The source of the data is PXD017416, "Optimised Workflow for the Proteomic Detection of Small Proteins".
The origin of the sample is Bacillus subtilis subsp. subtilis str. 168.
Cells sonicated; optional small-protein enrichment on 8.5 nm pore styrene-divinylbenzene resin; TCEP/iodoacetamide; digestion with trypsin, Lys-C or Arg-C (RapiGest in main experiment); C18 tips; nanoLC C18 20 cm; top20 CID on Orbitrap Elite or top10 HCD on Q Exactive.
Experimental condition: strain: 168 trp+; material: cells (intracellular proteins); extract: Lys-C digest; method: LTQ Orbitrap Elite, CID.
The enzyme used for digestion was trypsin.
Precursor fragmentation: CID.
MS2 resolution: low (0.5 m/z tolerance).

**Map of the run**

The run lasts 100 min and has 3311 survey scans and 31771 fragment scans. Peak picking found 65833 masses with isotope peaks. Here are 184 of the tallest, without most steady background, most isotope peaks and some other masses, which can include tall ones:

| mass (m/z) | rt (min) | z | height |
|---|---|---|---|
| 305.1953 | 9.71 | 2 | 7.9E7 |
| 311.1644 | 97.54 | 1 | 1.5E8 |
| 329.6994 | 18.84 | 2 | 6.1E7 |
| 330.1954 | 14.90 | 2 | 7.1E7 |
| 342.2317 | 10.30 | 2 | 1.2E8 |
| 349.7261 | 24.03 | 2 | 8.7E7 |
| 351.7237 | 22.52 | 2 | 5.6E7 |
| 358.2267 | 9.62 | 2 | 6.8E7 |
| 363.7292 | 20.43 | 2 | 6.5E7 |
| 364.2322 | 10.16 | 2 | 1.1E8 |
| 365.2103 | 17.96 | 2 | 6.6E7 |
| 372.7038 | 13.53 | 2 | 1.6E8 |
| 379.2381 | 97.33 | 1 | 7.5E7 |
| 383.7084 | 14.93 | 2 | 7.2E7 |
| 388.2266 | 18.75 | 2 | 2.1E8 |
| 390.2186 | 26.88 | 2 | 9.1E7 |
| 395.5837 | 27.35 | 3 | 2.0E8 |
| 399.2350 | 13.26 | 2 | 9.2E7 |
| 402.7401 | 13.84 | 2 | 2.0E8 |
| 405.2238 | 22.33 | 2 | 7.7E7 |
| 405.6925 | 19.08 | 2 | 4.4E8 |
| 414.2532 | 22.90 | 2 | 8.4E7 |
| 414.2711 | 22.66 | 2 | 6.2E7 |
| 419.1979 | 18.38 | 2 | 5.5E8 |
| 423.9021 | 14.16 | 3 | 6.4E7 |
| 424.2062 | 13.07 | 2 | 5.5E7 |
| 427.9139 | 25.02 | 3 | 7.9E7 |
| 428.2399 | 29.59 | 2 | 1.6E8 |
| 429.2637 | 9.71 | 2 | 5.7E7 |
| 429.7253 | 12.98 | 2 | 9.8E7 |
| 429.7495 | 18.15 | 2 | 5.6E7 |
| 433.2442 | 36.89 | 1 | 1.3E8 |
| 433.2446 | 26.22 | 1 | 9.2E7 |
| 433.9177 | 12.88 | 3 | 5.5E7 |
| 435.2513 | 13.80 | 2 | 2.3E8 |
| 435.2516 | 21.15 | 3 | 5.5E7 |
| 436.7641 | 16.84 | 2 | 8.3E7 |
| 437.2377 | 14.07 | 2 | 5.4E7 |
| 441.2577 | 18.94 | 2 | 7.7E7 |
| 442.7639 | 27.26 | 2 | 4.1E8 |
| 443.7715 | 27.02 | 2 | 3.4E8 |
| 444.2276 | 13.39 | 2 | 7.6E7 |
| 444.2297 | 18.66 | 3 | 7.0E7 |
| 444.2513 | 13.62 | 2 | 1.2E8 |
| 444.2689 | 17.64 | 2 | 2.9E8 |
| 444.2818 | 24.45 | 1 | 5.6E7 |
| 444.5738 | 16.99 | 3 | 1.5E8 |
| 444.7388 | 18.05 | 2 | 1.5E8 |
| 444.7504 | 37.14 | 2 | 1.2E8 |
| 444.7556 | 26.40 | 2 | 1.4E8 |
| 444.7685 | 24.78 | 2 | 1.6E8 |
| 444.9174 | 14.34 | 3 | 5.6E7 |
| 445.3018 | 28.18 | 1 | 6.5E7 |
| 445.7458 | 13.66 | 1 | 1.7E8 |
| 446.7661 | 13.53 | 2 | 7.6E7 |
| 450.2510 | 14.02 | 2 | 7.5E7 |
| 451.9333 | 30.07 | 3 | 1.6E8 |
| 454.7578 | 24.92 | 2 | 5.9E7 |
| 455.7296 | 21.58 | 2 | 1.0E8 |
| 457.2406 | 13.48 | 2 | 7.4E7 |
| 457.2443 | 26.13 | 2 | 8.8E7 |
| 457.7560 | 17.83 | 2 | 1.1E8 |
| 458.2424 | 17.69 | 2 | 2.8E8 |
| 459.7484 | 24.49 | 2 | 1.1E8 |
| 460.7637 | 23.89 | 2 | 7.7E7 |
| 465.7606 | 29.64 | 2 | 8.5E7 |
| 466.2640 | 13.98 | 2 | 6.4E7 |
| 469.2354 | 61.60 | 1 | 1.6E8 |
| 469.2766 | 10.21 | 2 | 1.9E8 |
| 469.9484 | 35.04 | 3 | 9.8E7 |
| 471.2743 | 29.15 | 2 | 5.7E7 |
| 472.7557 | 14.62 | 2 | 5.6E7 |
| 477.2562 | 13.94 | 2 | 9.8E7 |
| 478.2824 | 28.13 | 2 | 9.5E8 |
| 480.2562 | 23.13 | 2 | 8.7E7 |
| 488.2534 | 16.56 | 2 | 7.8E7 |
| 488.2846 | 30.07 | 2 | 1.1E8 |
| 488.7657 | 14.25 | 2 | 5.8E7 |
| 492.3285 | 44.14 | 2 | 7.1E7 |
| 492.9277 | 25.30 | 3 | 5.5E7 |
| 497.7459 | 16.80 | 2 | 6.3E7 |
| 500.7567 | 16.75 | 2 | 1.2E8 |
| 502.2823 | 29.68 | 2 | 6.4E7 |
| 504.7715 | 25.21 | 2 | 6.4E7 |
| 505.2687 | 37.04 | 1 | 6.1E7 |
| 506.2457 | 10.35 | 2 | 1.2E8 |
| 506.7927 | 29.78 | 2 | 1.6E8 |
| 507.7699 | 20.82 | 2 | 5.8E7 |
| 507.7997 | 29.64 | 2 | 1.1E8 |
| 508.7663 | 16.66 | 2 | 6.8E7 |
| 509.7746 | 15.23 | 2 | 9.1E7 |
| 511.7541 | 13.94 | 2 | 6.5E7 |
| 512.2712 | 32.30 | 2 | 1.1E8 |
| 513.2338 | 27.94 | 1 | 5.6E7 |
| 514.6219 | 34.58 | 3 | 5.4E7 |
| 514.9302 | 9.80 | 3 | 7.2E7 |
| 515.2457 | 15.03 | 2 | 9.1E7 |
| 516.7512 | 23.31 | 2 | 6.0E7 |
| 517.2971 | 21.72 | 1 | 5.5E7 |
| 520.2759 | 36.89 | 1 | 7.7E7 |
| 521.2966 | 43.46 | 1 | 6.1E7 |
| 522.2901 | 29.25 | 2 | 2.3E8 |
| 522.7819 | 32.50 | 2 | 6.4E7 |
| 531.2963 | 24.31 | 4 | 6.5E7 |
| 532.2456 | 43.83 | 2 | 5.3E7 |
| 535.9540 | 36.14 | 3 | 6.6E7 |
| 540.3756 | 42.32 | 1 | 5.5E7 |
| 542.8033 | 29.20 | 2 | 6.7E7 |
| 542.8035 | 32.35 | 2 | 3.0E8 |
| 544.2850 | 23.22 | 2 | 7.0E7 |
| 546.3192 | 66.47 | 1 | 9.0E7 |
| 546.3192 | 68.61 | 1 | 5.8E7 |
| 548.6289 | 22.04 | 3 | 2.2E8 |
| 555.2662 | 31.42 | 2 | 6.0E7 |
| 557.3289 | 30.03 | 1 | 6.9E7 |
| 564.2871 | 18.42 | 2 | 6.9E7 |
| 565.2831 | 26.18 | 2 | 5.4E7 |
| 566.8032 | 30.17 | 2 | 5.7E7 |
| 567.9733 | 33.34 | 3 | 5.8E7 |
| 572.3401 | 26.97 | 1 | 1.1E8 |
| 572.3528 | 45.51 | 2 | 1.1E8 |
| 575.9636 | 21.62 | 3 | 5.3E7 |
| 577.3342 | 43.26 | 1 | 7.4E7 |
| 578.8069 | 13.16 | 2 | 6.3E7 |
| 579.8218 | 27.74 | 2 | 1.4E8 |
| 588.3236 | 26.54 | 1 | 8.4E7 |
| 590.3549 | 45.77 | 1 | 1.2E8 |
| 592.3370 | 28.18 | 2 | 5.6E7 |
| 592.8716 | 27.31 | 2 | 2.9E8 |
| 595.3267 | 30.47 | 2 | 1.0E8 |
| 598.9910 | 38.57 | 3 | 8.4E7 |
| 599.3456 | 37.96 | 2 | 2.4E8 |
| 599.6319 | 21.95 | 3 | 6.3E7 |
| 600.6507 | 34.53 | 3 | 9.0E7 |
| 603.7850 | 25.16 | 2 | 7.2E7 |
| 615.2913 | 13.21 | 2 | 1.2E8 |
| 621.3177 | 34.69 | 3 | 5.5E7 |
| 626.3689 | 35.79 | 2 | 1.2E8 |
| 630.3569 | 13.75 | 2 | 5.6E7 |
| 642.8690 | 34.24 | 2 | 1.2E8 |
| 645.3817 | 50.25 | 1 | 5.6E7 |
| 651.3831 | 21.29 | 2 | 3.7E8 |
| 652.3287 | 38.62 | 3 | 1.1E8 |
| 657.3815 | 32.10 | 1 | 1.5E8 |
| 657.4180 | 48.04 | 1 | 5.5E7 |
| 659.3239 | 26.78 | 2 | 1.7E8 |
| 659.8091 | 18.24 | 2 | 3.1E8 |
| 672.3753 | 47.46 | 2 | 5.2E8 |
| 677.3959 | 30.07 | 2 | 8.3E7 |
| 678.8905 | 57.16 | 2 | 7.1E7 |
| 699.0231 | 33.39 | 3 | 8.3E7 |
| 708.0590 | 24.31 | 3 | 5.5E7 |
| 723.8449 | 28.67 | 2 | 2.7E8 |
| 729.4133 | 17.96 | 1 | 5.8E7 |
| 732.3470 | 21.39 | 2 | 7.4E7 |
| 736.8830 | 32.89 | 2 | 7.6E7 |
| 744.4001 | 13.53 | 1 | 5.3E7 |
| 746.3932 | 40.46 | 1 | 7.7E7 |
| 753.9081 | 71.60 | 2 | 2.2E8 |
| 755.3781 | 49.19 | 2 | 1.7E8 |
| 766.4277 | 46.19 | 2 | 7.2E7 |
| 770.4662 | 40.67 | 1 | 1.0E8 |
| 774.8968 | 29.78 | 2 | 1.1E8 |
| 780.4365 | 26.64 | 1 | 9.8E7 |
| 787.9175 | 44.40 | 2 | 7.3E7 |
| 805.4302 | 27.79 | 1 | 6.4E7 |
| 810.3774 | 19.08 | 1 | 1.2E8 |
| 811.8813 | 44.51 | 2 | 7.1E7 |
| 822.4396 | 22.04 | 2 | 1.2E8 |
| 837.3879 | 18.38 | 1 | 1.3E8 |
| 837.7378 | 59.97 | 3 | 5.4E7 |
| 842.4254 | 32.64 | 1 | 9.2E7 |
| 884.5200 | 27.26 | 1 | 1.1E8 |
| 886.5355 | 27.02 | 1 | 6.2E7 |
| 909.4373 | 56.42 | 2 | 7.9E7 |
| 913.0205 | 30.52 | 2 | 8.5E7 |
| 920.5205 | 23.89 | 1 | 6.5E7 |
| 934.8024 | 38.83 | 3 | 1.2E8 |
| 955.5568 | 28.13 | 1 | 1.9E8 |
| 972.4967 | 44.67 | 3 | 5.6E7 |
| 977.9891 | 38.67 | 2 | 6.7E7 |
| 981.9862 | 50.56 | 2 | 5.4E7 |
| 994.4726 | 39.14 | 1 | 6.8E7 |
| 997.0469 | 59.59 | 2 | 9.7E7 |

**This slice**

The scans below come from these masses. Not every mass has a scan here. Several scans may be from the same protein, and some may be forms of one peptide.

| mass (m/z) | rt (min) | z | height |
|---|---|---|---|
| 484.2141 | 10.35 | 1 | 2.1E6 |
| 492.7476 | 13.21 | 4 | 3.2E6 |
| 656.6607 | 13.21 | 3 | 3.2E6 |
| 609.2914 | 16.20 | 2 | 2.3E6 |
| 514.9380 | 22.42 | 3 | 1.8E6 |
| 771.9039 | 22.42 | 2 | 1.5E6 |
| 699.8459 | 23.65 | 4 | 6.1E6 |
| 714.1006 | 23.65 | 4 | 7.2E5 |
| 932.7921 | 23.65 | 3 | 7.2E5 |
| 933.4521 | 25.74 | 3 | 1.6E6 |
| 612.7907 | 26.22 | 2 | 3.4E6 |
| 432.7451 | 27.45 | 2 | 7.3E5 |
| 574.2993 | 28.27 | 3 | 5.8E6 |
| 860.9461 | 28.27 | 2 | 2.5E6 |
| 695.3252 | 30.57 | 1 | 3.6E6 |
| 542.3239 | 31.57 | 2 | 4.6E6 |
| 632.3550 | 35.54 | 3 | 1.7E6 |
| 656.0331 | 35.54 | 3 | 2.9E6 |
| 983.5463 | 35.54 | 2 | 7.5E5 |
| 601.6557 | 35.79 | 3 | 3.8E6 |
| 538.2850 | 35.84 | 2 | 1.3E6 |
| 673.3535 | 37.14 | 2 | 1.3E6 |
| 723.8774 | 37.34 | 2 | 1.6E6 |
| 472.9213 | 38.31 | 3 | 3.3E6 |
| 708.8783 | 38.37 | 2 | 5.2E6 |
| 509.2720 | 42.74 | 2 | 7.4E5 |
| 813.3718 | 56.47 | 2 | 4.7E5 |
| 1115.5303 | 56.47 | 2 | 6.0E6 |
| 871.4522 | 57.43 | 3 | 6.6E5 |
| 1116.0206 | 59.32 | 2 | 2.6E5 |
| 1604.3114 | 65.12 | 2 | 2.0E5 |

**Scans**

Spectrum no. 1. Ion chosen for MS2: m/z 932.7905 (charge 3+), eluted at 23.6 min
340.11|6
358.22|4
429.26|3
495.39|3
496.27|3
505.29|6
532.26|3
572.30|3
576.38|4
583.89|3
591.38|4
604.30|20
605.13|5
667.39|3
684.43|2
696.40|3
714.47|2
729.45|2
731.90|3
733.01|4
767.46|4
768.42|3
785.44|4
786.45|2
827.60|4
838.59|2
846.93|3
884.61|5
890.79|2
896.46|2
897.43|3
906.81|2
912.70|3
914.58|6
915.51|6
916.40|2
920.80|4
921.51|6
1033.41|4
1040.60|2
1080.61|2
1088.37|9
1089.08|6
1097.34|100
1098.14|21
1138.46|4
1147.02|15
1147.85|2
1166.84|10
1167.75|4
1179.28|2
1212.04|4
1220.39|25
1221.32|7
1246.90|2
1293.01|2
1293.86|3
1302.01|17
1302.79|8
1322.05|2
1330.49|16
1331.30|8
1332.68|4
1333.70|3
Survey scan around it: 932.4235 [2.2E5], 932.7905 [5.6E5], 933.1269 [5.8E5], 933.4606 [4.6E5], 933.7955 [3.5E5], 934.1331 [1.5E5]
Best candidate: HGYFVPQQFNNPSNPEIHRQTTGK (prob. 0.99)
Ion assignments:
* 1097.34 = y19++
* 1220.39 = y21++
* 604.30 = b5+
* 1302.01 = y22++
* 1330.49 = y23++
* 1147.02 = y20++
* 1166.84 = y10+
* 1088.37 = y19-H2O++
* 505.29 = b4+
* 605.13 = b5+ isotope
* 733.01 = y13++
* 1332.68 = b11+
* 1167.75 = y10+ isotope
* 827.60 = y7+
* 358.22 = b3+
* 1333.70 = b11+ isotope

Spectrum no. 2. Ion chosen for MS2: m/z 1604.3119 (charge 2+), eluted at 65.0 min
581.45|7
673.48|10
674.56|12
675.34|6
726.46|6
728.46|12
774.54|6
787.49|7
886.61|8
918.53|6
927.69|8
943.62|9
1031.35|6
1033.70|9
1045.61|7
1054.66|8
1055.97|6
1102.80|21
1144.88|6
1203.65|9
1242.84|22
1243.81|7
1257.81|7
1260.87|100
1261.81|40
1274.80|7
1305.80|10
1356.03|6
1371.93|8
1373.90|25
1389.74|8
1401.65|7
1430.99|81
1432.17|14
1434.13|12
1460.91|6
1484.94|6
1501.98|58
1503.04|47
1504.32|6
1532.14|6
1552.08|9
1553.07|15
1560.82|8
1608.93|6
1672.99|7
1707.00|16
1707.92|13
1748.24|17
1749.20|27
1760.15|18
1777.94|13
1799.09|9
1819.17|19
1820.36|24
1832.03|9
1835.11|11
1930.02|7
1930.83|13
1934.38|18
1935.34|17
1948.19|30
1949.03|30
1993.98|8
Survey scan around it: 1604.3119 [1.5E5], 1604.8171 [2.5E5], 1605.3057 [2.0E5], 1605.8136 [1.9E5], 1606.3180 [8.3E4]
Best candidate: EIVEQFGDDQLDAFVAGIGTGGTITGAGEVLK (prob. 0.90)
Ion assignments:
* 1260.87 = y14+
* 1430.99 = y16+
* 1501.98 = y17+
* 1503.04 = y17+ isotope
* 1261.81 = y14+ isotope
* 1949.03 = b18+ isotope
* 1948.19 = b18+
* 1373.90 = y15+
* 1820.36 = y20+ isotope
* 1242.84 = y14-H2O+
* 1102.80 = y12+
* 1819.17 = y20+
* 1934.38 = y21+
* 1935.34 = y21+ isotope
* 1748.24 = y19+
* 1707.00 = b15+
* 1432.17 = y16+ isotope
* 1777.94 = b16+
* 1707.92 = b15+ isotope
* 728.46 = b6-H2O+
* 1434.13 = y29++
* 1835.11 = b17+
* 673.48 = y7+
* 1033.70 = b9+
* 1371.93 = b12-H2O+
* 1389.74 = b12+
* 1930.02 = b18-H2O+
* 1257.81 = b11-NH3+
* 581.45 = b5-H2O+
* 1274.80 = b11+
* 774.54 = y8+
* 1356.03 = y15-H2O+
* 1460.91 = b13+
* 1484.94 = y17-NH3+
* 918.53 = b8+

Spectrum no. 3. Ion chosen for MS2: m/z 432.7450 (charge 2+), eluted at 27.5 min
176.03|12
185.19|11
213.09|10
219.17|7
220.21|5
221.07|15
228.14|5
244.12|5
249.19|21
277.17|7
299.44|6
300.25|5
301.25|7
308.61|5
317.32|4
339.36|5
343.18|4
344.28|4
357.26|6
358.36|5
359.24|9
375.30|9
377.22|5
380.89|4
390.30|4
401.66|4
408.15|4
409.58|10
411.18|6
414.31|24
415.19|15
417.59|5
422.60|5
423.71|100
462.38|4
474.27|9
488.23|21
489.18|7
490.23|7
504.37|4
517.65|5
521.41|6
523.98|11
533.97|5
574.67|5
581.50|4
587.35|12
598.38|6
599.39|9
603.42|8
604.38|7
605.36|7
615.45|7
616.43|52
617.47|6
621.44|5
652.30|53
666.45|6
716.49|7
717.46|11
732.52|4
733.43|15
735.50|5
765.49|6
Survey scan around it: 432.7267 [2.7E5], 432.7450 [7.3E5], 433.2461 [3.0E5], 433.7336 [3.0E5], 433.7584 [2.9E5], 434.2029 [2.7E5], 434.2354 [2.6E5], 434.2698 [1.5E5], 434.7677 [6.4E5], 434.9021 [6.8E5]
Best candidate: FTQIDKL (prob. 0.99)
Ion assignments:
* 423.71 = precursor-H2O++
* 616.43 = y5+
* 488.23 = y4+
* 249.19 = b2+
* 221.07 = a2+
* 733.43 = b6+
* 587.35 = b5-H2O+
* 717.46 = y6+
* 359.24 = b3-H2O+
* 375.30 = y3+
* 599.39 = y5-NH3+
* 605.36 = b5+
* 489.18 = y4+ isotope
* 716.49 = b6-NH3+
* 598.38 = y5-H2O+
* 617.47 = y5+ isotope
* 357.26 = y3-H2O+
* 377.22 = b3+

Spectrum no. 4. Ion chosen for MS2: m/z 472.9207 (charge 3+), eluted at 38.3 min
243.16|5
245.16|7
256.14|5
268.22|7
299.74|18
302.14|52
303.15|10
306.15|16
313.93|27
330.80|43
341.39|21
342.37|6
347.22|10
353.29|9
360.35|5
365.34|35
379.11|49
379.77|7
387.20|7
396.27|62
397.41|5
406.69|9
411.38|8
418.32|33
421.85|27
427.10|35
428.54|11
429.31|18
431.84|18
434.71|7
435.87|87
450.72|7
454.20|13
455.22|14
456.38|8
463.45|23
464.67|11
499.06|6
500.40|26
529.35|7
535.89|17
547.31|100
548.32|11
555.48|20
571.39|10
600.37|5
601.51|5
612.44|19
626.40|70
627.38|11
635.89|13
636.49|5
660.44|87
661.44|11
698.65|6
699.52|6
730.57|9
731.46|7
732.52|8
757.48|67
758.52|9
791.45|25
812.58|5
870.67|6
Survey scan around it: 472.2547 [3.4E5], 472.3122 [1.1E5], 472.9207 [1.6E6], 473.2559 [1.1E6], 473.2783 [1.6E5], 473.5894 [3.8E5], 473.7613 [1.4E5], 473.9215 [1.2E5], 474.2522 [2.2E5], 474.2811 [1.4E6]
Best candidate: DRIGLAMIEAAEK (prob. 0.99)
Ion assignments:
* 547.31 = y5+
* 435.87 = b8++
* 660.44 = y6+
* 626.40 = b6+
* 757.48 = b7+
* 396.27 = y7++
* 379.11 = b7++
* 330.80 = y6++
* 418.32 = y4+
* 313.93 = b6++
* 500.40 = b9++
* 791.45 = y7+
* 555.48 = b5+
* 431.84 = y8++
* 535.89 = b10++
* 635.89 = b12++
* 661.44 = y6+ isotope
* 548.32 = y5+ isotope
* 627.38 = b6+ isotope
* 347.22 = y3+
* 571.39 = b11++
* 758.52 = b7+ isotope
* 529.35 = y5-H2O+
* 870.67 = b8+

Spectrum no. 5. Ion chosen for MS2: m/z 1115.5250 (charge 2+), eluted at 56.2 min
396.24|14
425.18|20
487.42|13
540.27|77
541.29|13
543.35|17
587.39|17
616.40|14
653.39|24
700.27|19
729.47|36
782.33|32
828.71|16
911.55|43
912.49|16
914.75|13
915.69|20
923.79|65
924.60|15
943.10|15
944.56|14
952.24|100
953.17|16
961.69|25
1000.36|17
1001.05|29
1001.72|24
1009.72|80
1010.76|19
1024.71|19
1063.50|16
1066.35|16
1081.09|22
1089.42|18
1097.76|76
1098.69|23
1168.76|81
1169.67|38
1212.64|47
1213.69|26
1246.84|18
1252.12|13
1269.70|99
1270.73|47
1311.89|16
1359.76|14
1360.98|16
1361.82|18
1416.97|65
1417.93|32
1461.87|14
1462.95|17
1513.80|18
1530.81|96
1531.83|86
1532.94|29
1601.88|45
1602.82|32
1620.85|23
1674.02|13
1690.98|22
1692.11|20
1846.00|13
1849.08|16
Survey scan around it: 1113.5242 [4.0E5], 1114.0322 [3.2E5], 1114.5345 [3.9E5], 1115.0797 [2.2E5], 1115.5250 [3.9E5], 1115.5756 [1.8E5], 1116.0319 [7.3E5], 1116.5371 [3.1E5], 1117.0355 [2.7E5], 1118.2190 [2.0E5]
Best candidate: VIDGPFANFTGSIEEIDYDK (prob. 0.90)
Ion assignments:
* 952.24 = y17++
* 1269.70 = y11+
* 1530.81 = y13+
* 1531.83 = y13+ isotope
* 1168.76 = y10+
* 1009.72 = y18++
* 540.27 = y4+
* 1416.97 = y12+
* 923.79 = y16++
* 1270.73 = y11+ isotope
* 1601.88 = y14+
* 911.55 = y7+
* 1169.67 = y10+ isotope
* 1602.82 = y14+ isotope
* 1417.93 = y12+ isotope
* 782.33 = y6+
* 961.69 = b9+
* 653.39 = y5+
* 1690.98 = b16+
* 425.18 = y3+
* 1692.11 = b16+ isotope
* 1024.71 = y8+
* 700.27 = b7+ or y12-H2O++
* 1513.80 = y13-NH3+
* 912.49 = y7+ isotope
* 1066.35 = y19++
* 944.56 = b9-NH3+
* 914.75 = y16-H2O++
* 1674.02 = b16-NH3+
* 541.29 = y4+ isotope
* 1846.00 = y16+

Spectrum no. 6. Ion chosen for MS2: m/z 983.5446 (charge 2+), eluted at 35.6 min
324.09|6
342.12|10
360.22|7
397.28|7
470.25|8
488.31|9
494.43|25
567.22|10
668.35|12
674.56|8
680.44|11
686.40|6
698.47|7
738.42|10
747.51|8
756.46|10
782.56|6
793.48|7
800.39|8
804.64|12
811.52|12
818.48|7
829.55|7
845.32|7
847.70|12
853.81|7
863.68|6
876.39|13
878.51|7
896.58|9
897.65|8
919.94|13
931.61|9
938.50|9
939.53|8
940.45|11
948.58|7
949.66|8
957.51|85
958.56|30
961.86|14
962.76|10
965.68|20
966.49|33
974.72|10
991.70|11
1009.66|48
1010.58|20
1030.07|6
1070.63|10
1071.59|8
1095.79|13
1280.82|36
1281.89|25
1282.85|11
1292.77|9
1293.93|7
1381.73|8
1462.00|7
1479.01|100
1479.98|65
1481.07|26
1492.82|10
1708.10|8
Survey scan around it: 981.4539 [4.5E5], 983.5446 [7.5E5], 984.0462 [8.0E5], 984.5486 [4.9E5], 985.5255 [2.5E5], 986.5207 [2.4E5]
Best candidate: AGSGSKPTPLLPGEAETILK (prob. 0.99)
Ion assignments:
* 1479.01 = y14+
* 957.51 = y9+
* 1479.98 = y14+ isotope
* 1009.66 = b11+
* 1280.82 = y12+
* 958.56 = y9+ isotope
* 1281.89 = y12+ isotope
* 1010.58 = b11+ isotope
* 876.39 = y17++
* 847.70 = y16++
* 668.35 = b8-H2O+
* 991.70 = b11-H2O+
* 1492.82 = b16+
* 342.12 = b5-H2O+
* 1070.63 = y10+
* 974.72 = precursor-H2O++
* 567.22 = b7-H2O+
* 488.31 = b6+
* 896.58 = b10+
* 1292.77 = b14+
* 1381.73 = y13+
* 470.25 = b6-H2O+
* 1071.59 = y10+ isotope
* 674.56 = y6+
* 1293.93 = b14+ isotope
* 878.51 = b10-H2O+
* 1462.00 = y14-NH3+
* 360.22 = b5+
* 686.40 = b8+

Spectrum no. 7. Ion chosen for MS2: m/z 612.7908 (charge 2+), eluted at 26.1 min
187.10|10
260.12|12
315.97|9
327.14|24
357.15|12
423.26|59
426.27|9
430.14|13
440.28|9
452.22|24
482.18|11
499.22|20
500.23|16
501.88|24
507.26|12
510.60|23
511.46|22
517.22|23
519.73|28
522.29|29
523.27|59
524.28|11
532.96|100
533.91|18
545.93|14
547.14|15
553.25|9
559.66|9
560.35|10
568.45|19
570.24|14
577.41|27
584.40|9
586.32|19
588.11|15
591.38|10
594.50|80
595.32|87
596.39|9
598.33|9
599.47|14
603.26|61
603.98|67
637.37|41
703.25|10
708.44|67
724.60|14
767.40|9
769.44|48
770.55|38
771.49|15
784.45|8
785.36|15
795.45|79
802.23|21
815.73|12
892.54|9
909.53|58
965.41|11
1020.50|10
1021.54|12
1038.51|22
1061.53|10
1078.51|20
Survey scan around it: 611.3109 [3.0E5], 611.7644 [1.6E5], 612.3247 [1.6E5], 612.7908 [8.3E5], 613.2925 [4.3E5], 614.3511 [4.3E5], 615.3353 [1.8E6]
Best candidate: ADENSADVYLK (prob. 0.99)
Ion assignments:
* 795.45 = y7+
* 603.98 = precursor-H2O++
* 708.44 = y6+
* 423.26 = y3+
* 909.53 = y8+
* 637.37 = y5+
* 522.29 = y4+
* 519.73 = y9++
* 577.41 = y10++
* 517.22 = b5+
* 1038.51 = y9+
* 499.22 = b5-H2O+
* 1078.51 = b10+
* 785.36 = b8-NH3+
* 570.24 = b6-H2O+
* 430.14 = b4+
* 260.12 = y2+
* 1021.54 = y9-NH3+
* 965.41 = b9+
* 187.10 = b2+
* 1020.50 = y9-H2O+
* 1061.53 = b10-NH3+
* 703.25 = b7+

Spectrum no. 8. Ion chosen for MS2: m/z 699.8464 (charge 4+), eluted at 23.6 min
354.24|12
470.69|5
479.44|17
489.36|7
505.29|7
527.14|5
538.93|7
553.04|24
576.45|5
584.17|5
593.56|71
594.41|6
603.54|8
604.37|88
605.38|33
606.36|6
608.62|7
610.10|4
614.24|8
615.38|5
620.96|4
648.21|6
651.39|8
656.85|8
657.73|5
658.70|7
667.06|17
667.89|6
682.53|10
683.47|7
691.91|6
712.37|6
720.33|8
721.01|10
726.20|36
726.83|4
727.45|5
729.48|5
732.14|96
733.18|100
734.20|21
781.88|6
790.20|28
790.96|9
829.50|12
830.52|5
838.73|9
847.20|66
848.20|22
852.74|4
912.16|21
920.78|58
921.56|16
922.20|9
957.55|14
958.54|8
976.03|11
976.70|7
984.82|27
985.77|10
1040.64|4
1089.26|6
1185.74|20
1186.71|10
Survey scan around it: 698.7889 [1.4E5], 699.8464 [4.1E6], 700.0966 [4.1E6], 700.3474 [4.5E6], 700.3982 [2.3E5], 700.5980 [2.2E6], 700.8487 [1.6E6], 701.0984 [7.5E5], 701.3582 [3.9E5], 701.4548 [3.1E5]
Same neutral mass as scan 1, in a different charge state and at about the same time. Shared peaks include that scan's b4+, b5+ and y13++.
Best candidate: HGYFVPQQFNNPSNPEIHRQTTGK (prob. 0.90)
Ion assignments:
* 733.18 = y13++
* 732.14 = y19+++
* 604.37 = b5+
* 847.20 = y15++
* 920.78 = y16++
* 605.38 = b5+ isotope
* 790.20 = y14++
* 984.82 = y17++
* 553.04 = b9++
* 479.44 = b8++
* 667.06 = b11++
* 957.55 = b8+
* 829.50 = b7+
* 656.85 = y17+++
* 614.24 = y16+++
* 958.54 = b8+ isotope
* 505.29 = b4+
* 830.52 = b7+ isotope
* 610.10 = b10++

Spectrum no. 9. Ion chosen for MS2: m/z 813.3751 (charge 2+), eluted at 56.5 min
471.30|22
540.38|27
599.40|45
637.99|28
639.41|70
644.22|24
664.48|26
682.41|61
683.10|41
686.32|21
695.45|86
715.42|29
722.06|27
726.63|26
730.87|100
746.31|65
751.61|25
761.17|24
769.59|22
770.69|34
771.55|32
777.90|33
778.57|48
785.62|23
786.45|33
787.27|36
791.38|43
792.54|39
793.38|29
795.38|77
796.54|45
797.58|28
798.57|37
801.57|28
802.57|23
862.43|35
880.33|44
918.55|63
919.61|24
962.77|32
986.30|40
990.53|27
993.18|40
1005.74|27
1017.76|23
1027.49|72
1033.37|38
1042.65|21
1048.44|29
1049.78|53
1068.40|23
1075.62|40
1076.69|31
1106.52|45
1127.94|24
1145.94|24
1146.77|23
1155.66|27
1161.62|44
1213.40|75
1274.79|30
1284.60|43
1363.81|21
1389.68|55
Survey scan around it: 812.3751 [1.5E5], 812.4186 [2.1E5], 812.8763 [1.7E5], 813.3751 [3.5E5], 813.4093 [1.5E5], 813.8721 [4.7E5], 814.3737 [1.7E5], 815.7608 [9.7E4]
Compared with scan 2, the neutral mass is about 1581.87 Da lighter. Shared peaks include that scan's b8+, b9+, b11+ and b12+.
Best candidate: EIVEQFGDDQLDAF (prob. 0.90)
Ion assignments:
* 1027.49 = y9+
* 746.31 = b6+
* 918.55 = b8+
* 1389.68 = b12+
* 599.40 = b5+
* 1161.62 = b10+
* 880.33 = y8+
* 1284.60 = y11+
* 1033.37 = b9+
* 1274.79 = b11+
* 1155.66 = y10+
* 919.61 = b8+ isotope
* 471.30 = b4+

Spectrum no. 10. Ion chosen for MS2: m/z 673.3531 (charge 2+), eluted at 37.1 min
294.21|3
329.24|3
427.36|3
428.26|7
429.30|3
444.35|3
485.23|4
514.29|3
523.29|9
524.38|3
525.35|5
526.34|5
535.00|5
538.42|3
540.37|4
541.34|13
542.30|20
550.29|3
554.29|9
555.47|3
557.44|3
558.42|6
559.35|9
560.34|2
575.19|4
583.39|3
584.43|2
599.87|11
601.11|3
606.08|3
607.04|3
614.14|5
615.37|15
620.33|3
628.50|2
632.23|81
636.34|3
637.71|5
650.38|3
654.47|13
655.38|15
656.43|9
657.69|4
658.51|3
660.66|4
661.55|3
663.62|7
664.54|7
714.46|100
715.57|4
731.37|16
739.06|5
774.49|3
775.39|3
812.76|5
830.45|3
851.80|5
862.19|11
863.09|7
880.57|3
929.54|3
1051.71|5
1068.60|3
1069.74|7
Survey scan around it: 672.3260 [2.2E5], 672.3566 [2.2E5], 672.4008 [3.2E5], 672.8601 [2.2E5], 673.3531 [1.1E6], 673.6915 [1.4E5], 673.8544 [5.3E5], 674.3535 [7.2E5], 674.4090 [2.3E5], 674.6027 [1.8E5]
Best candidate: IFRVVVPEEEE (prob. 0.99)
Ion assignments:
* 714.46 = b6+
* 632.23 = y5+
* 731.37 = y6+
* 615.37 = b5+
* 599.87 = b10++
* 1069.74 = b9+
* 614.14 = y5-H2O+
* 715.57 = b6+ isotope
* 1068.60 = y9-NH3+
* 830.45 = y7+
* 929.54 = y8+

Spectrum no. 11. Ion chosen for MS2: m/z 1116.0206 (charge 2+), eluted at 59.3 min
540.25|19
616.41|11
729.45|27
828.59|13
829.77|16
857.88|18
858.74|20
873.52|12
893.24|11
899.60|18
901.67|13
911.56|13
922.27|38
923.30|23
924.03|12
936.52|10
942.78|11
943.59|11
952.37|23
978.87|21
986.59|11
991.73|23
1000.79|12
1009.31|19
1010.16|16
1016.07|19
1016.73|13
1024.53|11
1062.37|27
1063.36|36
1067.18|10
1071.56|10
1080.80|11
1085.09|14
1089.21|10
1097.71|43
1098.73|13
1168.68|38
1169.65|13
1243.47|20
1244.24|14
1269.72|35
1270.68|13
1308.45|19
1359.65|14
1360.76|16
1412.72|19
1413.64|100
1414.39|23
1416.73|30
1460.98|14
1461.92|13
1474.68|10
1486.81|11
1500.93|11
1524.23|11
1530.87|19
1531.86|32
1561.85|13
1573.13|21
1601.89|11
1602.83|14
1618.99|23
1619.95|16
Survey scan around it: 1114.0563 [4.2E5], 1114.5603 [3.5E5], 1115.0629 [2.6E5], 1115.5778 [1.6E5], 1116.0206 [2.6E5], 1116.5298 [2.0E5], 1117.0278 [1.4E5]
Relative to scan 5, the neutral mass is about 0.99 Da heavier. The peaks in common include scan 5's y4+, y7+, y8+, y10+, y11+, y12+ and y16++.
Best candidate: VIDGPFAN(+0.98)FTGSIEEIDYDK (prob. 0.85); else anything else (prob. 0.15)
Ion assignments:
* 1168.68 = y10+
* 1063.36 = b10+
* 1269.72 = y11+
* 1531.86 = y13+
* 1416.73 = y12+
* 540.25 = y4+
* 1602.83 = y14+
* 1270.68 = y11+ isotope
* 911.56 = y7+
* 1561.85 = b15-NH3+
* 1169.65 = y10+ isotope
* 924.03 = y16++
* 1024.53 = y8+

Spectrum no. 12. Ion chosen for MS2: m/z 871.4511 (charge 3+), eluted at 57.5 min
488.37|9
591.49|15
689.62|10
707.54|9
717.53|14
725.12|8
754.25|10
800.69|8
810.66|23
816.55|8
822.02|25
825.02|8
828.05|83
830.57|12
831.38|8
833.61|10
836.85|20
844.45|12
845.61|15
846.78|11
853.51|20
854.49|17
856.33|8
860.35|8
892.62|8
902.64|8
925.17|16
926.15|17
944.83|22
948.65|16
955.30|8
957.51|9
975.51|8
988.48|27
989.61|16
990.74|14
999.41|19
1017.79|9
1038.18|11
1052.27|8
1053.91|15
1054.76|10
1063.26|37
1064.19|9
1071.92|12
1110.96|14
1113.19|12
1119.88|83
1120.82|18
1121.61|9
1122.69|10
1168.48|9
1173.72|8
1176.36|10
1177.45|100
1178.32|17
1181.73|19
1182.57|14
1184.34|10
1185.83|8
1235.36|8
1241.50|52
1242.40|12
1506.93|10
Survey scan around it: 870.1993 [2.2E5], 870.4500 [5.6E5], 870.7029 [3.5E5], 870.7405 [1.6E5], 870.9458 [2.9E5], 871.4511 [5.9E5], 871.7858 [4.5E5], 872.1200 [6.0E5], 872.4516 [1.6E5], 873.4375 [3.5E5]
Best candidate: VFVNMFGRETPVELEFTQIDKL (prob. 0.99)
Ion assignments:
* 1177.45 = b20++
* 828.05 = b21+++
* 1119.88 = b19++
* 1241.50 = b21++
* 1063.26 = b18++
* 810.66 = b14++
* 999.41 = b17++
* 1181.73 = b10+
* 948.65 = b16++
* 591.49 = b10++ or b5+
* 1182.57 = b10+ isotope
* 717.53 = y6+
* 754.25 = b13++
* 689.62 = b12++
* 1506.93 = b13+
* 488.37 = y4+
* 975.51 = y8-H2O+
* 1235.36 = y10+

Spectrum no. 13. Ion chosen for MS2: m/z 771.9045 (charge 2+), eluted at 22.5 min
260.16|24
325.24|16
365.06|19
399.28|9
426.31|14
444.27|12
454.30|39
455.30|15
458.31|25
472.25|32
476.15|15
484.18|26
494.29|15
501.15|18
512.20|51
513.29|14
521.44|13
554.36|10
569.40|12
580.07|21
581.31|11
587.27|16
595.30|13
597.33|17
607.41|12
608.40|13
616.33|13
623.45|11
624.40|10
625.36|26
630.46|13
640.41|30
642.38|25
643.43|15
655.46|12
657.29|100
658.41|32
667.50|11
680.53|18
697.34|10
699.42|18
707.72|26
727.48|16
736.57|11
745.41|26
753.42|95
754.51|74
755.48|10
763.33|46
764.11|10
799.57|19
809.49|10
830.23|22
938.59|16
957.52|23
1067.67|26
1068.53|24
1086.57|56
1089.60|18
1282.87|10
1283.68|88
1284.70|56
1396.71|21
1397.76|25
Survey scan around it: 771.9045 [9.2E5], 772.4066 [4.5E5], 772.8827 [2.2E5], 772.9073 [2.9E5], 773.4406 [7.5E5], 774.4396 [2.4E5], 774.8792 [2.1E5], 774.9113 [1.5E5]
Best candidate: RVVVPEEEETDIK (prob. 0.99)
Ion assignments:
* 1283.68 = b11+
* 1284.70 = b11+ isotope
* 763.33 = precursor-H2O++
* 454.30 = b4+
* 1067.67 = b9+
* 458.31 = y4-H2O+
* 260.16 = y2+
* 1396.71 = b12+
* 1089.60 = y9+
* 680.53 = b6+
* 587.27 = y5-H2O+
* 938.59 = b8+
* 455.30 = b4+ isotope
* 476.15 = y4+
* 426.31 = a4+
* 809.49 = b7+

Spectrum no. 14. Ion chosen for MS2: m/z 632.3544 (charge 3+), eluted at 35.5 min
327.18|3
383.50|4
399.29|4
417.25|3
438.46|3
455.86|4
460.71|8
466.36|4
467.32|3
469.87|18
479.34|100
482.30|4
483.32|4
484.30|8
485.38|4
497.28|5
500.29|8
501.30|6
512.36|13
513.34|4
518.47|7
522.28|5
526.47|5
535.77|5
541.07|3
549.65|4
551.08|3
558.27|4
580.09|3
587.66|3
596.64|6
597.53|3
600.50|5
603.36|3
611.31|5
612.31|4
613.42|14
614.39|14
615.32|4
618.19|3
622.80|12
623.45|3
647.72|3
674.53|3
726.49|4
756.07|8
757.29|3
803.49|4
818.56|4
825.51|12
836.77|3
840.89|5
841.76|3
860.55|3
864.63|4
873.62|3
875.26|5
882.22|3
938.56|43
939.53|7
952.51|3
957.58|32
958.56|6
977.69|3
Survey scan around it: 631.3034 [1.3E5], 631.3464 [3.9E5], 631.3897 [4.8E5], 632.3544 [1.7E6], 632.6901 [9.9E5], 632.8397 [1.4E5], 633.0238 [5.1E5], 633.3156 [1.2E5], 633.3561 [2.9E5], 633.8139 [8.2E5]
Compared with scan 6, this peptide measures about 71.03 Da lighter. The two peak together, so the shorter may have broken off the longer in the ion source. The peaks in common include that scan's y6+ and y9+. Shifted by that mass: that scan's b6+ to 417.25 (b5+ here), b10+ to 825.51 (b9+ here), b11+ to 938.56 (b10+ here).
Best candidate: GSGSKPTPLLPGEAETILK (prob. 0.99)
Ion assignments:
* 479.34 = y9++
* 938.56 = b10+
* 957.58 = y9+
* 469.87 = b10++
* 613.42 = y18+++
* 825.51 = b9+
* 460.71 = b10-H2O++
* 939.53 = b10+ isotope
* 958.56 = y9+ isotope
* 803.49 = y7+
* 603.36 = y5+
* 674.53 = y6+
* 417.25 = b5+
* 860.55 = y8+

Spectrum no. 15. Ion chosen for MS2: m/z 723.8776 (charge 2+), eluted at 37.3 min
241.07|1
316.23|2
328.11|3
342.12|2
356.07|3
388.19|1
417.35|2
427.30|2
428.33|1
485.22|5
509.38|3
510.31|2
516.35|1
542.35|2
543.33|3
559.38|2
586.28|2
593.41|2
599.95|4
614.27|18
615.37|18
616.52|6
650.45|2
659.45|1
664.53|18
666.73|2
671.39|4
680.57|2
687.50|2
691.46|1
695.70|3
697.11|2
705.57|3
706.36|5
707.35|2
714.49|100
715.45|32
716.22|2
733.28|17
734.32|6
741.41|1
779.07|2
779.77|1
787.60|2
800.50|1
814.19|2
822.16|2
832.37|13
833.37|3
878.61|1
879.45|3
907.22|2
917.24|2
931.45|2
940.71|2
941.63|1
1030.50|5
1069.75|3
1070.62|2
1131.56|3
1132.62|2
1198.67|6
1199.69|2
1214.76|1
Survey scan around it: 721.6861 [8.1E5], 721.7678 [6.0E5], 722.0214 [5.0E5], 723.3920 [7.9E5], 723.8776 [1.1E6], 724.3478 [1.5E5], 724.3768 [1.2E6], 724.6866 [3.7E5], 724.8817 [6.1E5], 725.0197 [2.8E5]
Against scan 10, this peptide measures about 101.05 Da heavier. Shared peaks include that scan's b5+, b6+ and b9+. Moved by the same mass: scan 10's y5+ to 733.28 (y6+ here), y6+ to 832.37 (y7+ here), y8+ to 1030.50 (y9+ here).
Best candidate: IFRVVVPEEEET (prob. 0.99)
Ion assignments:
* 714.49 = b6+
* 615.37 = b5+
* 664.53 = b11++
* 733.28 = y6+
* 832.37 = y7+
* 616.52 = b5+ isotope
* 734.32 = y6+ isotope
* 1198.67 = b10+
* 1030.50 = y9+
* 1069.75 = b9+
* 833.37 = y7+ isotope
* 1070.62 = b9+ isotope
* 1199.69 = b10+ isotope
* 940.71 = b8+
* 941.63 = b8+ isotope

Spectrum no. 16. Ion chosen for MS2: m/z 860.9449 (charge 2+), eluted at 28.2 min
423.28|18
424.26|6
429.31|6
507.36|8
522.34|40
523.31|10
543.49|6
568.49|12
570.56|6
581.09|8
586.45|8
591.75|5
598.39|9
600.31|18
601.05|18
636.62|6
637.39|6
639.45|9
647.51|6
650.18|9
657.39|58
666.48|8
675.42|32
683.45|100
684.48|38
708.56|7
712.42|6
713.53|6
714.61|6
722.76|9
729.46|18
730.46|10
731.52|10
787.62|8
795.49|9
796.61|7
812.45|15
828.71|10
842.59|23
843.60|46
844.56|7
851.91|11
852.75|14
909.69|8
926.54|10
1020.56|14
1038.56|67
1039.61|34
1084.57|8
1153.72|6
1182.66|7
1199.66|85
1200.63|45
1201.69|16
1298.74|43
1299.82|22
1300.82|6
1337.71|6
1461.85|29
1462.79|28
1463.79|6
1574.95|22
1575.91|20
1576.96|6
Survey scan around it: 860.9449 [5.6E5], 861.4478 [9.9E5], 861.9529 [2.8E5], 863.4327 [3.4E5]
Compared with scan 7, this peptide measures about 496.31 Da heavier. The peaks in common include scan 7's y3+, y4+, y5+, y6+, y7+ and y9+. Shifted by that mass: that scan's b2+ to 683.45 (b6+ here), b4+ to 926.54 (b8+ here), b7+ to 1199.66 (b11+ here), b9+ to 1461.85 (b13+ here), b10+ to 1574.95 (b14+ here).
Best candidate: LNRLADENSADVYLK (prob. 0.99)
Ion assignments:
* 683.45 = b6+
* 1199.66 = b11+
* 1038.56 = y9+
* 1200.63 = b11+ isotope
* 1298.74 = b12+
* 522.34 = y4+
* 684.48 = b6+ isotope
* 1039.61 = y9+ isotope
* 1461.85 = b13+
* 1462.79 = b13+ isotope
* 1299.82 = b12+ isotope
* 1574.95 = b14+
* 1575.91 = b14+ isotope
* 600.31 = b11++
* 423.28 = y3+
* 812.45 = b7+
* 852.75 = precursor-NH3++
* 1020.56 = y9-H2O+
* 568.49 = b5+
* 851.91 = precursor-H2O++
* 523.31 = y4+ isotope
* 731.52 = b13++
* 926.54 = b8+
* 650.18 = b12++
* 795.49 = y7+
* 1084.57 = b10+
* 666.48 = b6-NH3+
* 507.36 = b9++
* 1182.66 = b11-NH3+
* 708.56 = y6+
* 637.39 = y5+
* 1153.72 = y10+
* 1337.71 = y12+
* 424.26 = y3+ isotope

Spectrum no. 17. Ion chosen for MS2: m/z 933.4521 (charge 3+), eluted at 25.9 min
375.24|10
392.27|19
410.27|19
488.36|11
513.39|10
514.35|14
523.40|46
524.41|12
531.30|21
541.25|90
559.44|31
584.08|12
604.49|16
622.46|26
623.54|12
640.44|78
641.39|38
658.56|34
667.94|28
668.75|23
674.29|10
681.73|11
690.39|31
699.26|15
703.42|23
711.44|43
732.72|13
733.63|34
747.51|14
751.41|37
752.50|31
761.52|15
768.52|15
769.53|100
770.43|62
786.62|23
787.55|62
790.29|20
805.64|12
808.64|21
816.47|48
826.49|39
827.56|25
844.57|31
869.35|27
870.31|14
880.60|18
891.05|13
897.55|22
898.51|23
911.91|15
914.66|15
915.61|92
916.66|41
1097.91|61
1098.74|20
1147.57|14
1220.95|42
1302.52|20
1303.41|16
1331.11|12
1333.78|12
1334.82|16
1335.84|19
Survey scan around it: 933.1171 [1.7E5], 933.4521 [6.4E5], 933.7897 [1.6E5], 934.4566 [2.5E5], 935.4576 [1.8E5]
Best candidate: HGYFVPQQFN(+0.98)N(+0.98)PSNPEIHRQTTGK (prob. 0.25); else HGYFVPQQFN(+0.98)NPSN(+0.98)PEIHRQTTGK (prob. 0.15); else HGYFVPQQ(+0.98)FNN(+0.98)PSNPEIHRQTTGK (prob. 0.10); else HGYFVPQ(+0.98)QFNN(+0.98)PSNPEIHRQTTGK (prob. 0.10); else anything else (prob. 0.40)
Same sequence; the site is what is uncertain.
Ion assignments for the first candidate:
* 1097.91 = y19++
* 1220.95 = y21++
* 690.39 = y6+
* 667.94 = b11++
* 1302.52 = y22++
* 790.29 = y14++
* 1147.57 = y20++
* 732.72 = y19+++ or y13++
* 1331.11 = y23++
* 584.08 = y10++

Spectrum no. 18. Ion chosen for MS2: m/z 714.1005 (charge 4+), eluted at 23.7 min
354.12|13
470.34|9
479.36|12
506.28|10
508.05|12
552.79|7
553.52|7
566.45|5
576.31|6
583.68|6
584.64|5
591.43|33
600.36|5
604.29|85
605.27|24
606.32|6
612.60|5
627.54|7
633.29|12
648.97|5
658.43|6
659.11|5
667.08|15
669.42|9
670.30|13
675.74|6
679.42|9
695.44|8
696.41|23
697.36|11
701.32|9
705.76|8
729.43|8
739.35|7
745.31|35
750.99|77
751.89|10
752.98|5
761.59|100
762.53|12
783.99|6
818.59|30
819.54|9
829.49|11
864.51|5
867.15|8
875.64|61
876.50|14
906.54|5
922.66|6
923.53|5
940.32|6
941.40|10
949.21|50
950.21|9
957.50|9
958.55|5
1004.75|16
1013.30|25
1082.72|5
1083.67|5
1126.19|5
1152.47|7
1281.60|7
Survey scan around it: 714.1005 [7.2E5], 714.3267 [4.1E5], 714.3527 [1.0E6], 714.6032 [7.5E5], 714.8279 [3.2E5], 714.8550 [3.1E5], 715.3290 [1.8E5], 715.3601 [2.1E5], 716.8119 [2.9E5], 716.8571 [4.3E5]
Relative to scan 8, the neutral mass is about 57.02 Da heavier. The peaks in common include that scan's b5+, b7+, b8++, b9++ and b11++. Shifted by that mass, divided by the ion's charge: that scan's y13++ to 761.59, y14++ to 818.59, y15++ to 875.64, y16++ to 949.21, y16+++ to 633.29.
Best candidate: HGYFVPQQFNNPSNPE(+57.02)IHRQTTGK (prob. 0.50); else HGYFVPQQFNNPSNPEIH(+57.02)RQTTGK (prob. 0.15); else anything else (prob. 0.35)
Same sequence; the site is what is uncertain.
Ion assignments for the first candidate:
* 761.59 = y13++
* 604.29 = b5+
* 750.99 = y19+++
* 875.64 = y15++
* 949.21 = y16++
* 818.59 = y14++
* 1013.30 = y17++
* 605.27 = b5+ isotope
* 667.08 = b11++
* 479.36 = b8++
* 508.05 = y13+++
* 633.29 = y16+++
* 829.49 = b7+
* 957.50 = b8+ or b16++
* 701.32 = b6+
* 669.42 = y11++
* 552.79 = b9++
* 922.66 = y8-H2O+
* 576.31 = a5+
* 1082.72 = b18++
* 864.51 = b15++

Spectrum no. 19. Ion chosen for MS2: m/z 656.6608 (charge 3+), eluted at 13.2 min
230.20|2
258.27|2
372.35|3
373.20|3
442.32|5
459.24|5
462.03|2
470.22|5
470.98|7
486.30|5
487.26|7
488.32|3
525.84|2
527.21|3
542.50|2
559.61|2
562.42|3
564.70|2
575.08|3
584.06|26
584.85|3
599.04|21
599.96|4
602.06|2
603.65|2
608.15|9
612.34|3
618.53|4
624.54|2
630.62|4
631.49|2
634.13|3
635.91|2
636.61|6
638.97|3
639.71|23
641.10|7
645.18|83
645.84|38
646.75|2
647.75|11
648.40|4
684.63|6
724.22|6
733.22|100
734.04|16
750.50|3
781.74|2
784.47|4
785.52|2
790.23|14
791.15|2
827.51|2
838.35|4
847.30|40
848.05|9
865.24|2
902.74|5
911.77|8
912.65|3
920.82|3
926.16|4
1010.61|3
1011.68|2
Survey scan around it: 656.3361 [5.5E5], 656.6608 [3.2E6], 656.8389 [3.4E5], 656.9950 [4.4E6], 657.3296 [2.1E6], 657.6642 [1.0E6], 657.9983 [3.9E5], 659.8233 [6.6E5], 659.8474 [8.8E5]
Relative to scan 8, this peptide measures about 828.40 Da lighter. The peaks in common include that scan's y13++, y14++ and y15++.
Best candidate: QFNNPSNPEIHRQTTGK (prob. 0.99)
Ion assignments:
* 733.22 = y13++
* 847.30 = y15++
* 584.06 = y10++
* 639.71 = b11++
* 790.23 = y14++
* 608.15 = b16+++ or y16-H2O+++
* 911.77 = b16++ or y16-H2O++
* 470.98 = y8++
* 827.51 = y7+

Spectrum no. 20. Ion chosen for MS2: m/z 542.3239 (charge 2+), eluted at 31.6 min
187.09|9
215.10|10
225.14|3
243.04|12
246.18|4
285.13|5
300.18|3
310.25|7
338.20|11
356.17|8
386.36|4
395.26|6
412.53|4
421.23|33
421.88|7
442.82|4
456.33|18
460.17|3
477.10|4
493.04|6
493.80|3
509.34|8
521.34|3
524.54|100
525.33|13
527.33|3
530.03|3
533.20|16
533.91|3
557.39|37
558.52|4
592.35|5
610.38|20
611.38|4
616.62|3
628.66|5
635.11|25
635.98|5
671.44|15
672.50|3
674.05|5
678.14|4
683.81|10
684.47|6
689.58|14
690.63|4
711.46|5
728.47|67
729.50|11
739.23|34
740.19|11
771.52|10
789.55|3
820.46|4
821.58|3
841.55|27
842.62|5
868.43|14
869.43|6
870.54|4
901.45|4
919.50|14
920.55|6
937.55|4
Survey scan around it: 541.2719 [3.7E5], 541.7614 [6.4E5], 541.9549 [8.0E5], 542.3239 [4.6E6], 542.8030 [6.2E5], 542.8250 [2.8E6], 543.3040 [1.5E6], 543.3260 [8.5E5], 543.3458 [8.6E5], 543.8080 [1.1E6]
Best candidate: ELIGNTPIVK (prob. 0.99)
Ion assignments:
* 728.47 = y7+
* 557.39 = y5+
* 421.23 = y8++
* 841.55 = y8+
* 610.38 = b6-H2O+
* 456.33 = y4+
* 533.20 = precursor-H2O++
* 671.44 = y6+
* 919.50 = b9-H2O+
* 243.04 = b2+
* 729.50 = y7+ isotope
* 338.20 = b3-H2O+
* 215.10 = a2+
* 356.17 = b3+
* 509.34 = b5-H2O+
* 395.26 = b4-H2O+
* 711.46 = y7-NH3+
* 842.62 = y8+ isotope
* 558.52 = y5+ isotope
* 820.46 = b8-H2O+
* 246.18 = y2+
* 672.50 = y6+ isotope
* 527.33 = b5+
* 225.14 = b2-H2O+

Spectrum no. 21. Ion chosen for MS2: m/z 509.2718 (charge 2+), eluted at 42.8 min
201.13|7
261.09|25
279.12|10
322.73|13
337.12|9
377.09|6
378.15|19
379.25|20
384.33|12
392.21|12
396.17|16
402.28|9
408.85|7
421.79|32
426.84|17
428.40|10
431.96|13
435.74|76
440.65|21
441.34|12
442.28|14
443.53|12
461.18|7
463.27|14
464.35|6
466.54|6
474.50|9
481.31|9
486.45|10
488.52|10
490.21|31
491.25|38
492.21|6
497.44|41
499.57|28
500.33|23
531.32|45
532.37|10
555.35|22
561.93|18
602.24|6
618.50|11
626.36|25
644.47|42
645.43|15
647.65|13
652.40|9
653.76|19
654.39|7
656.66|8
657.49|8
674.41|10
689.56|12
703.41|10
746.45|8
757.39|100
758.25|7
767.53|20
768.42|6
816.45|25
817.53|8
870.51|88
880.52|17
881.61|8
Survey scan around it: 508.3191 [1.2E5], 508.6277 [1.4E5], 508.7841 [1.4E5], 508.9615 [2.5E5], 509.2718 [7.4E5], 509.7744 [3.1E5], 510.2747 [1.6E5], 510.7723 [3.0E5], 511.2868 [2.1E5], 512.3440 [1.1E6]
Relative to scan 4, the neutral mass is about 399.21 Da lighter. Recurring here: scan 4's b5+, b6+, b7+, b8+ and b8++. Shifted by that mass: scan 4's y6+ to 261.09 (y2+ here), y7+ to 392.21 (y3+ here).
Best candidate: DRIGLAMIE (prob. 0.99)
Ion assignments:
* 757.39 = b7+
* 870.51 = b8+
* 435.74 = b8++
* 261.09 = y2+
* 626.36 = b6+
* 555.35 = b5+
* 442.28 = b4+
* 463.27 = y4+
* 392.21 = y3+
* 746.45 = y7+
* 758.25 = b7+ isotope

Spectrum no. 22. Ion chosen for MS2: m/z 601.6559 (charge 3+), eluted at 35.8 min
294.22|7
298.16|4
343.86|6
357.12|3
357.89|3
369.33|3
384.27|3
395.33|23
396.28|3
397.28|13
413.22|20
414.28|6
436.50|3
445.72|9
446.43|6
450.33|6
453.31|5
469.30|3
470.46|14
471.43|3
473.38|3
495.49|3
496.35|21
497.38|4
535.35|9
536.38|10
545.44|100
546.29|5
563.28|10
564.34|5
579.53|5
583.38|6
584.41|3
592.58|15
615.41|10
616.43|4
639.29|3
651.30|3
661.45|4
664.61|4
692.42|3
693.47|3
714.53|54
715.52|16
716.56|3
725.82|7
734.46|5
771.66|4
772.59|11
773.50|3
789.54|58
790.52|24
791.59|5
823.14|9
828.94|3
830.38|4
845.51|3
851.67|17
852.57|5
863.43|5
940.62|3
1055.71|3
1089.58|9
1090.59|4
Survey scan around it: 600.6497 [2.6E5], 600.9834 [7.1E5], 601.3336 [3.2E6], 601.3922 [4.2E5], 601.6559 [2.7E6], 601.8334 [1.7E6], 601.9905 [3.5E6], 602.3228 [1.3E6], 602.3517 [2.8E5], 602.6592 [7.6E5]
Against scan 13, the neutral mass is about 260.15 Da heavier. Recurring here: that scan's y9+. Moved by the same mass: scan 13's b4+ to 714.53 (b6+ here), b6+ to 940.62 (b8+ here).
Best candidate: IFRVVVPEEEETDIK (prob. 0.99)
Ion assignments:
* 545.44 = y9++
* 714.53 = b6+
* 715.52 = b6+ isotope
* 397.28 = b7-H2O++
* 772.59 = b13++
* 536.38 = y9-H2O++
* 615.41 = b5+
* 1089.58 = y9+
* 535.35 = b9++
* 863.43 = y7+
* 734.46 = y6+
* 1090.59 = y9+ isotope
* 664.61 = b11++
* 616.43 = b5+ isotope
* 940.62 = b8+
* 828.94 = b14++

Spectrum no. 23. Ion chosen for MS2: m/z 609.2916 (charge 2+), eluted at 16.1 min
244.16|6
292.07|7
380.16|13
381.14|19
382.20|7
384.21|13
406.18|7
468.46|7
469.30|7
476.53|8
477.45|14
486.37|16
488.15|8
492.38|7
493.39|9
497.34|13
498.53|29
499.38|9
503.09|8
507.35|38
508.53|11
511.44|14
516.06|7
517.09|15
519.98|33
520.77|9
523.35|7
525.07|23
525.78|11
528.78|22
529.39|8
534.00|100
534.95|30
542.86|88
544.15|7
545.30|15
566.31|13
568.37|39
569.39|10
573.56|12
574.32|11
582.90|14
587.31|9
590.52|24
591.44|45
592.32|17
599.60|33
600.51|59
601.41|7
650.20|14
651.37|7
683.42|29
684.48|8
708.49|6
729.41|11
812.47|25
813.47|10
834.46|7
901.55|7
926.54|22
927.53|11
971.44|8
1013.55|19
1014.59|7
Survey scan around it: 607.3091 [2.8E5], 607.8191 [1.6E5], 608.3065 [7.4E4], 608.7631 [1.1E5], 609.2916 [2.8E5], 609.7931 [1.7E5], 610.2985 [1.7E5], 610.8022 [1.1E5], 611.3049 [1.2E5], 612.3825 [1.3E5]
Relative to scan 16, the neutral mass is about 503.31 Da lighter. Shared peaks include that scan's b5+, b6+, b7+, b8+ and b9++. Moved by the same mass: that scan's y7+ to 292.07 (y3+ here), y10+ to 650.20 (y6+ here), y12+ to 834.46 (y8+ here).
Best candidate: LNRLADENSAD (prob. 0.99)
Ion assignments:
* 542.86 = b10++
* 600.51 = precursor-H2O++
* 568.37 = b5+
* 507.35 = b9++
* 683.42 = b6+
* 812.47 = b7+
* 926.54 = b8+
* 1013.55 = b9+
* 650.20 = y6+
* 497.34 = b4+
* 384.21 = b3+
* 927.53 = b8+ isotope
* 569.39 = b5+ isotope
* 813.47 = b7+ isotope
* 684.48 = b6+ isotope
* 292.07 = y3+
* 651.37 = y6+ isotope
* 834.46 = y8+
* 406.18 = y4+
* 1014.59 = b9+ isotope
* 469.30 = a4+

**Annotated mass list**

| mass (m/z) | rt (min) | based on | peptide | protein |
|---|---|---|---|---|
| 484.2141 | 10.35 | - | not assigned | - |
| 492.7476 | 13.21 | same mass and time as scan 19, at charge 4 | QFNNPSNPEIHRQTTGK | cysK |
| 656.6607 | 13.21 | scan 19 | QFNNPSNPEIHRQTTGK | cysK |
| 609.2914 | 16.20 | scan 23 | LNRLADENSAD | cysK |
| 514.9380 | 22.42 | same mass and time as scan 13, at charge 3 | RVVVPEEEETDIK | nusG |
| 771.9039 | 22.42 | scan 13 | RVVVPEEEETDIK | nusG |
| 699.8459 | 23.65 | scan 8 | HGYFVPQQFNNPSNPEIHRQTTGK | cysK |
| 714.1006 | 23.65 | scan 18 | HGYFVPQQFNNPSNPE(+57.02)IHRQTTGK (uncertain) | cysK, if the peptide is right |
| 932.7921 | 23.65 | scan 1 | HGYFVPQQFNNPSNPEIHRQTTGK | cysK |
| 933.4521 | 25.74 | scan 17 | HGYFVPQQFN(+0.98)N(+0.98)PSNPEIHRQTTGK (only a guess) | cysK, if the peptide is right |
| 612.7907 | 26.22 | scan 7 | ADENSADVYLK | cysK |
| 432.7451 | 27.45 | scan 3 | FTQIDKL | nusG |
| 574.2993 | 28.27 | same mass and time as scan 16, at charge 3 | LNRLADENSADVYLK | cysK |
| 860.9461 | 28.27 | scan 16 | LNRLADENSADVYLK | cysK |
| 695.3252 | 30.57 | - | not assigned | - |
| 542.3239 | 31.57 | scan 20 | ELIGNTPIVK | cysK |
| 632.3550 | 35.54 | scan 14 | GSGSKPTPLLPGEAETILK | nusG |
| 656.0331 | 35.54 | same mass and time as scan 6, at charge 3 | AGSGSKPTPLLPGEAETILK | nusG |
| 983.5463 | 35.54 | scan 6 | AGSGSKPTPLLPGEAETILK | nusG |
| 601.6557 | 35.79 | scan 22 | IFRVVVPEEEETDIK | nusG |
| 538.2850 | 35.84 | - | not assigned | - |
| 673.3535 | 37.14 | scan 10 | IFRVVVPEEEE | nusG |
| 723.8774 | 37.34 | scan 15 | IFRVVVPEEEET | nusG |
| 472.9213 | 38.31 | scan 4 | DRIGLAMIEAAEK | cysK |
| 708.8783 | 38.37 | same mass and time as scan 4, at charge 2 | DRIGLAMIEAAEK | cysK |
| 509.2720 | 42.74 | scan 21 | DRIGLAMIE | cysK |
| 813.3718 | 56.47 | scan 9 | EIVEQFGDDQLDAF | cysK |
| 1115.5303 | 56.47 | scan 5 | VIDGPFANFTGSIEEIDYDK | nusG |
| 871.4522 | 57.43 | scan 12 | VFVNMFGRETPVELEFTQIDKL | nusG |
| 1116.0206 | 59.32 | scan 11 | VIDGPFAN(+0.98)FTGSIEEIDYDK | nusG |
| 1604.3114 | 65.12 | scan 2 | EIVEQFGDDQLDAFVAGIGTGGTITGAGEVLK | cysK |

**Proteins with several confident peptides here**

- Scans 1, 2, 4, 7, 8, 9, 16, 19, 20, 21 and 23: 10 peptides of Cysteine synthase (cysK, P37887). These scans cover residues 10-34, 46-58 and 137-192 of its 308 residues. Scans 17 and 18 may belong here too.
- Scans 3, 5, 6, 10, 11, 12, 13, 14, 15 and 22: 9 peptides of Transcription termination/antitermination protein NusG (nusG, Q06795). These scans cover residues 35-49, 92-111, 132-151 and 156-177 of its 177 residues.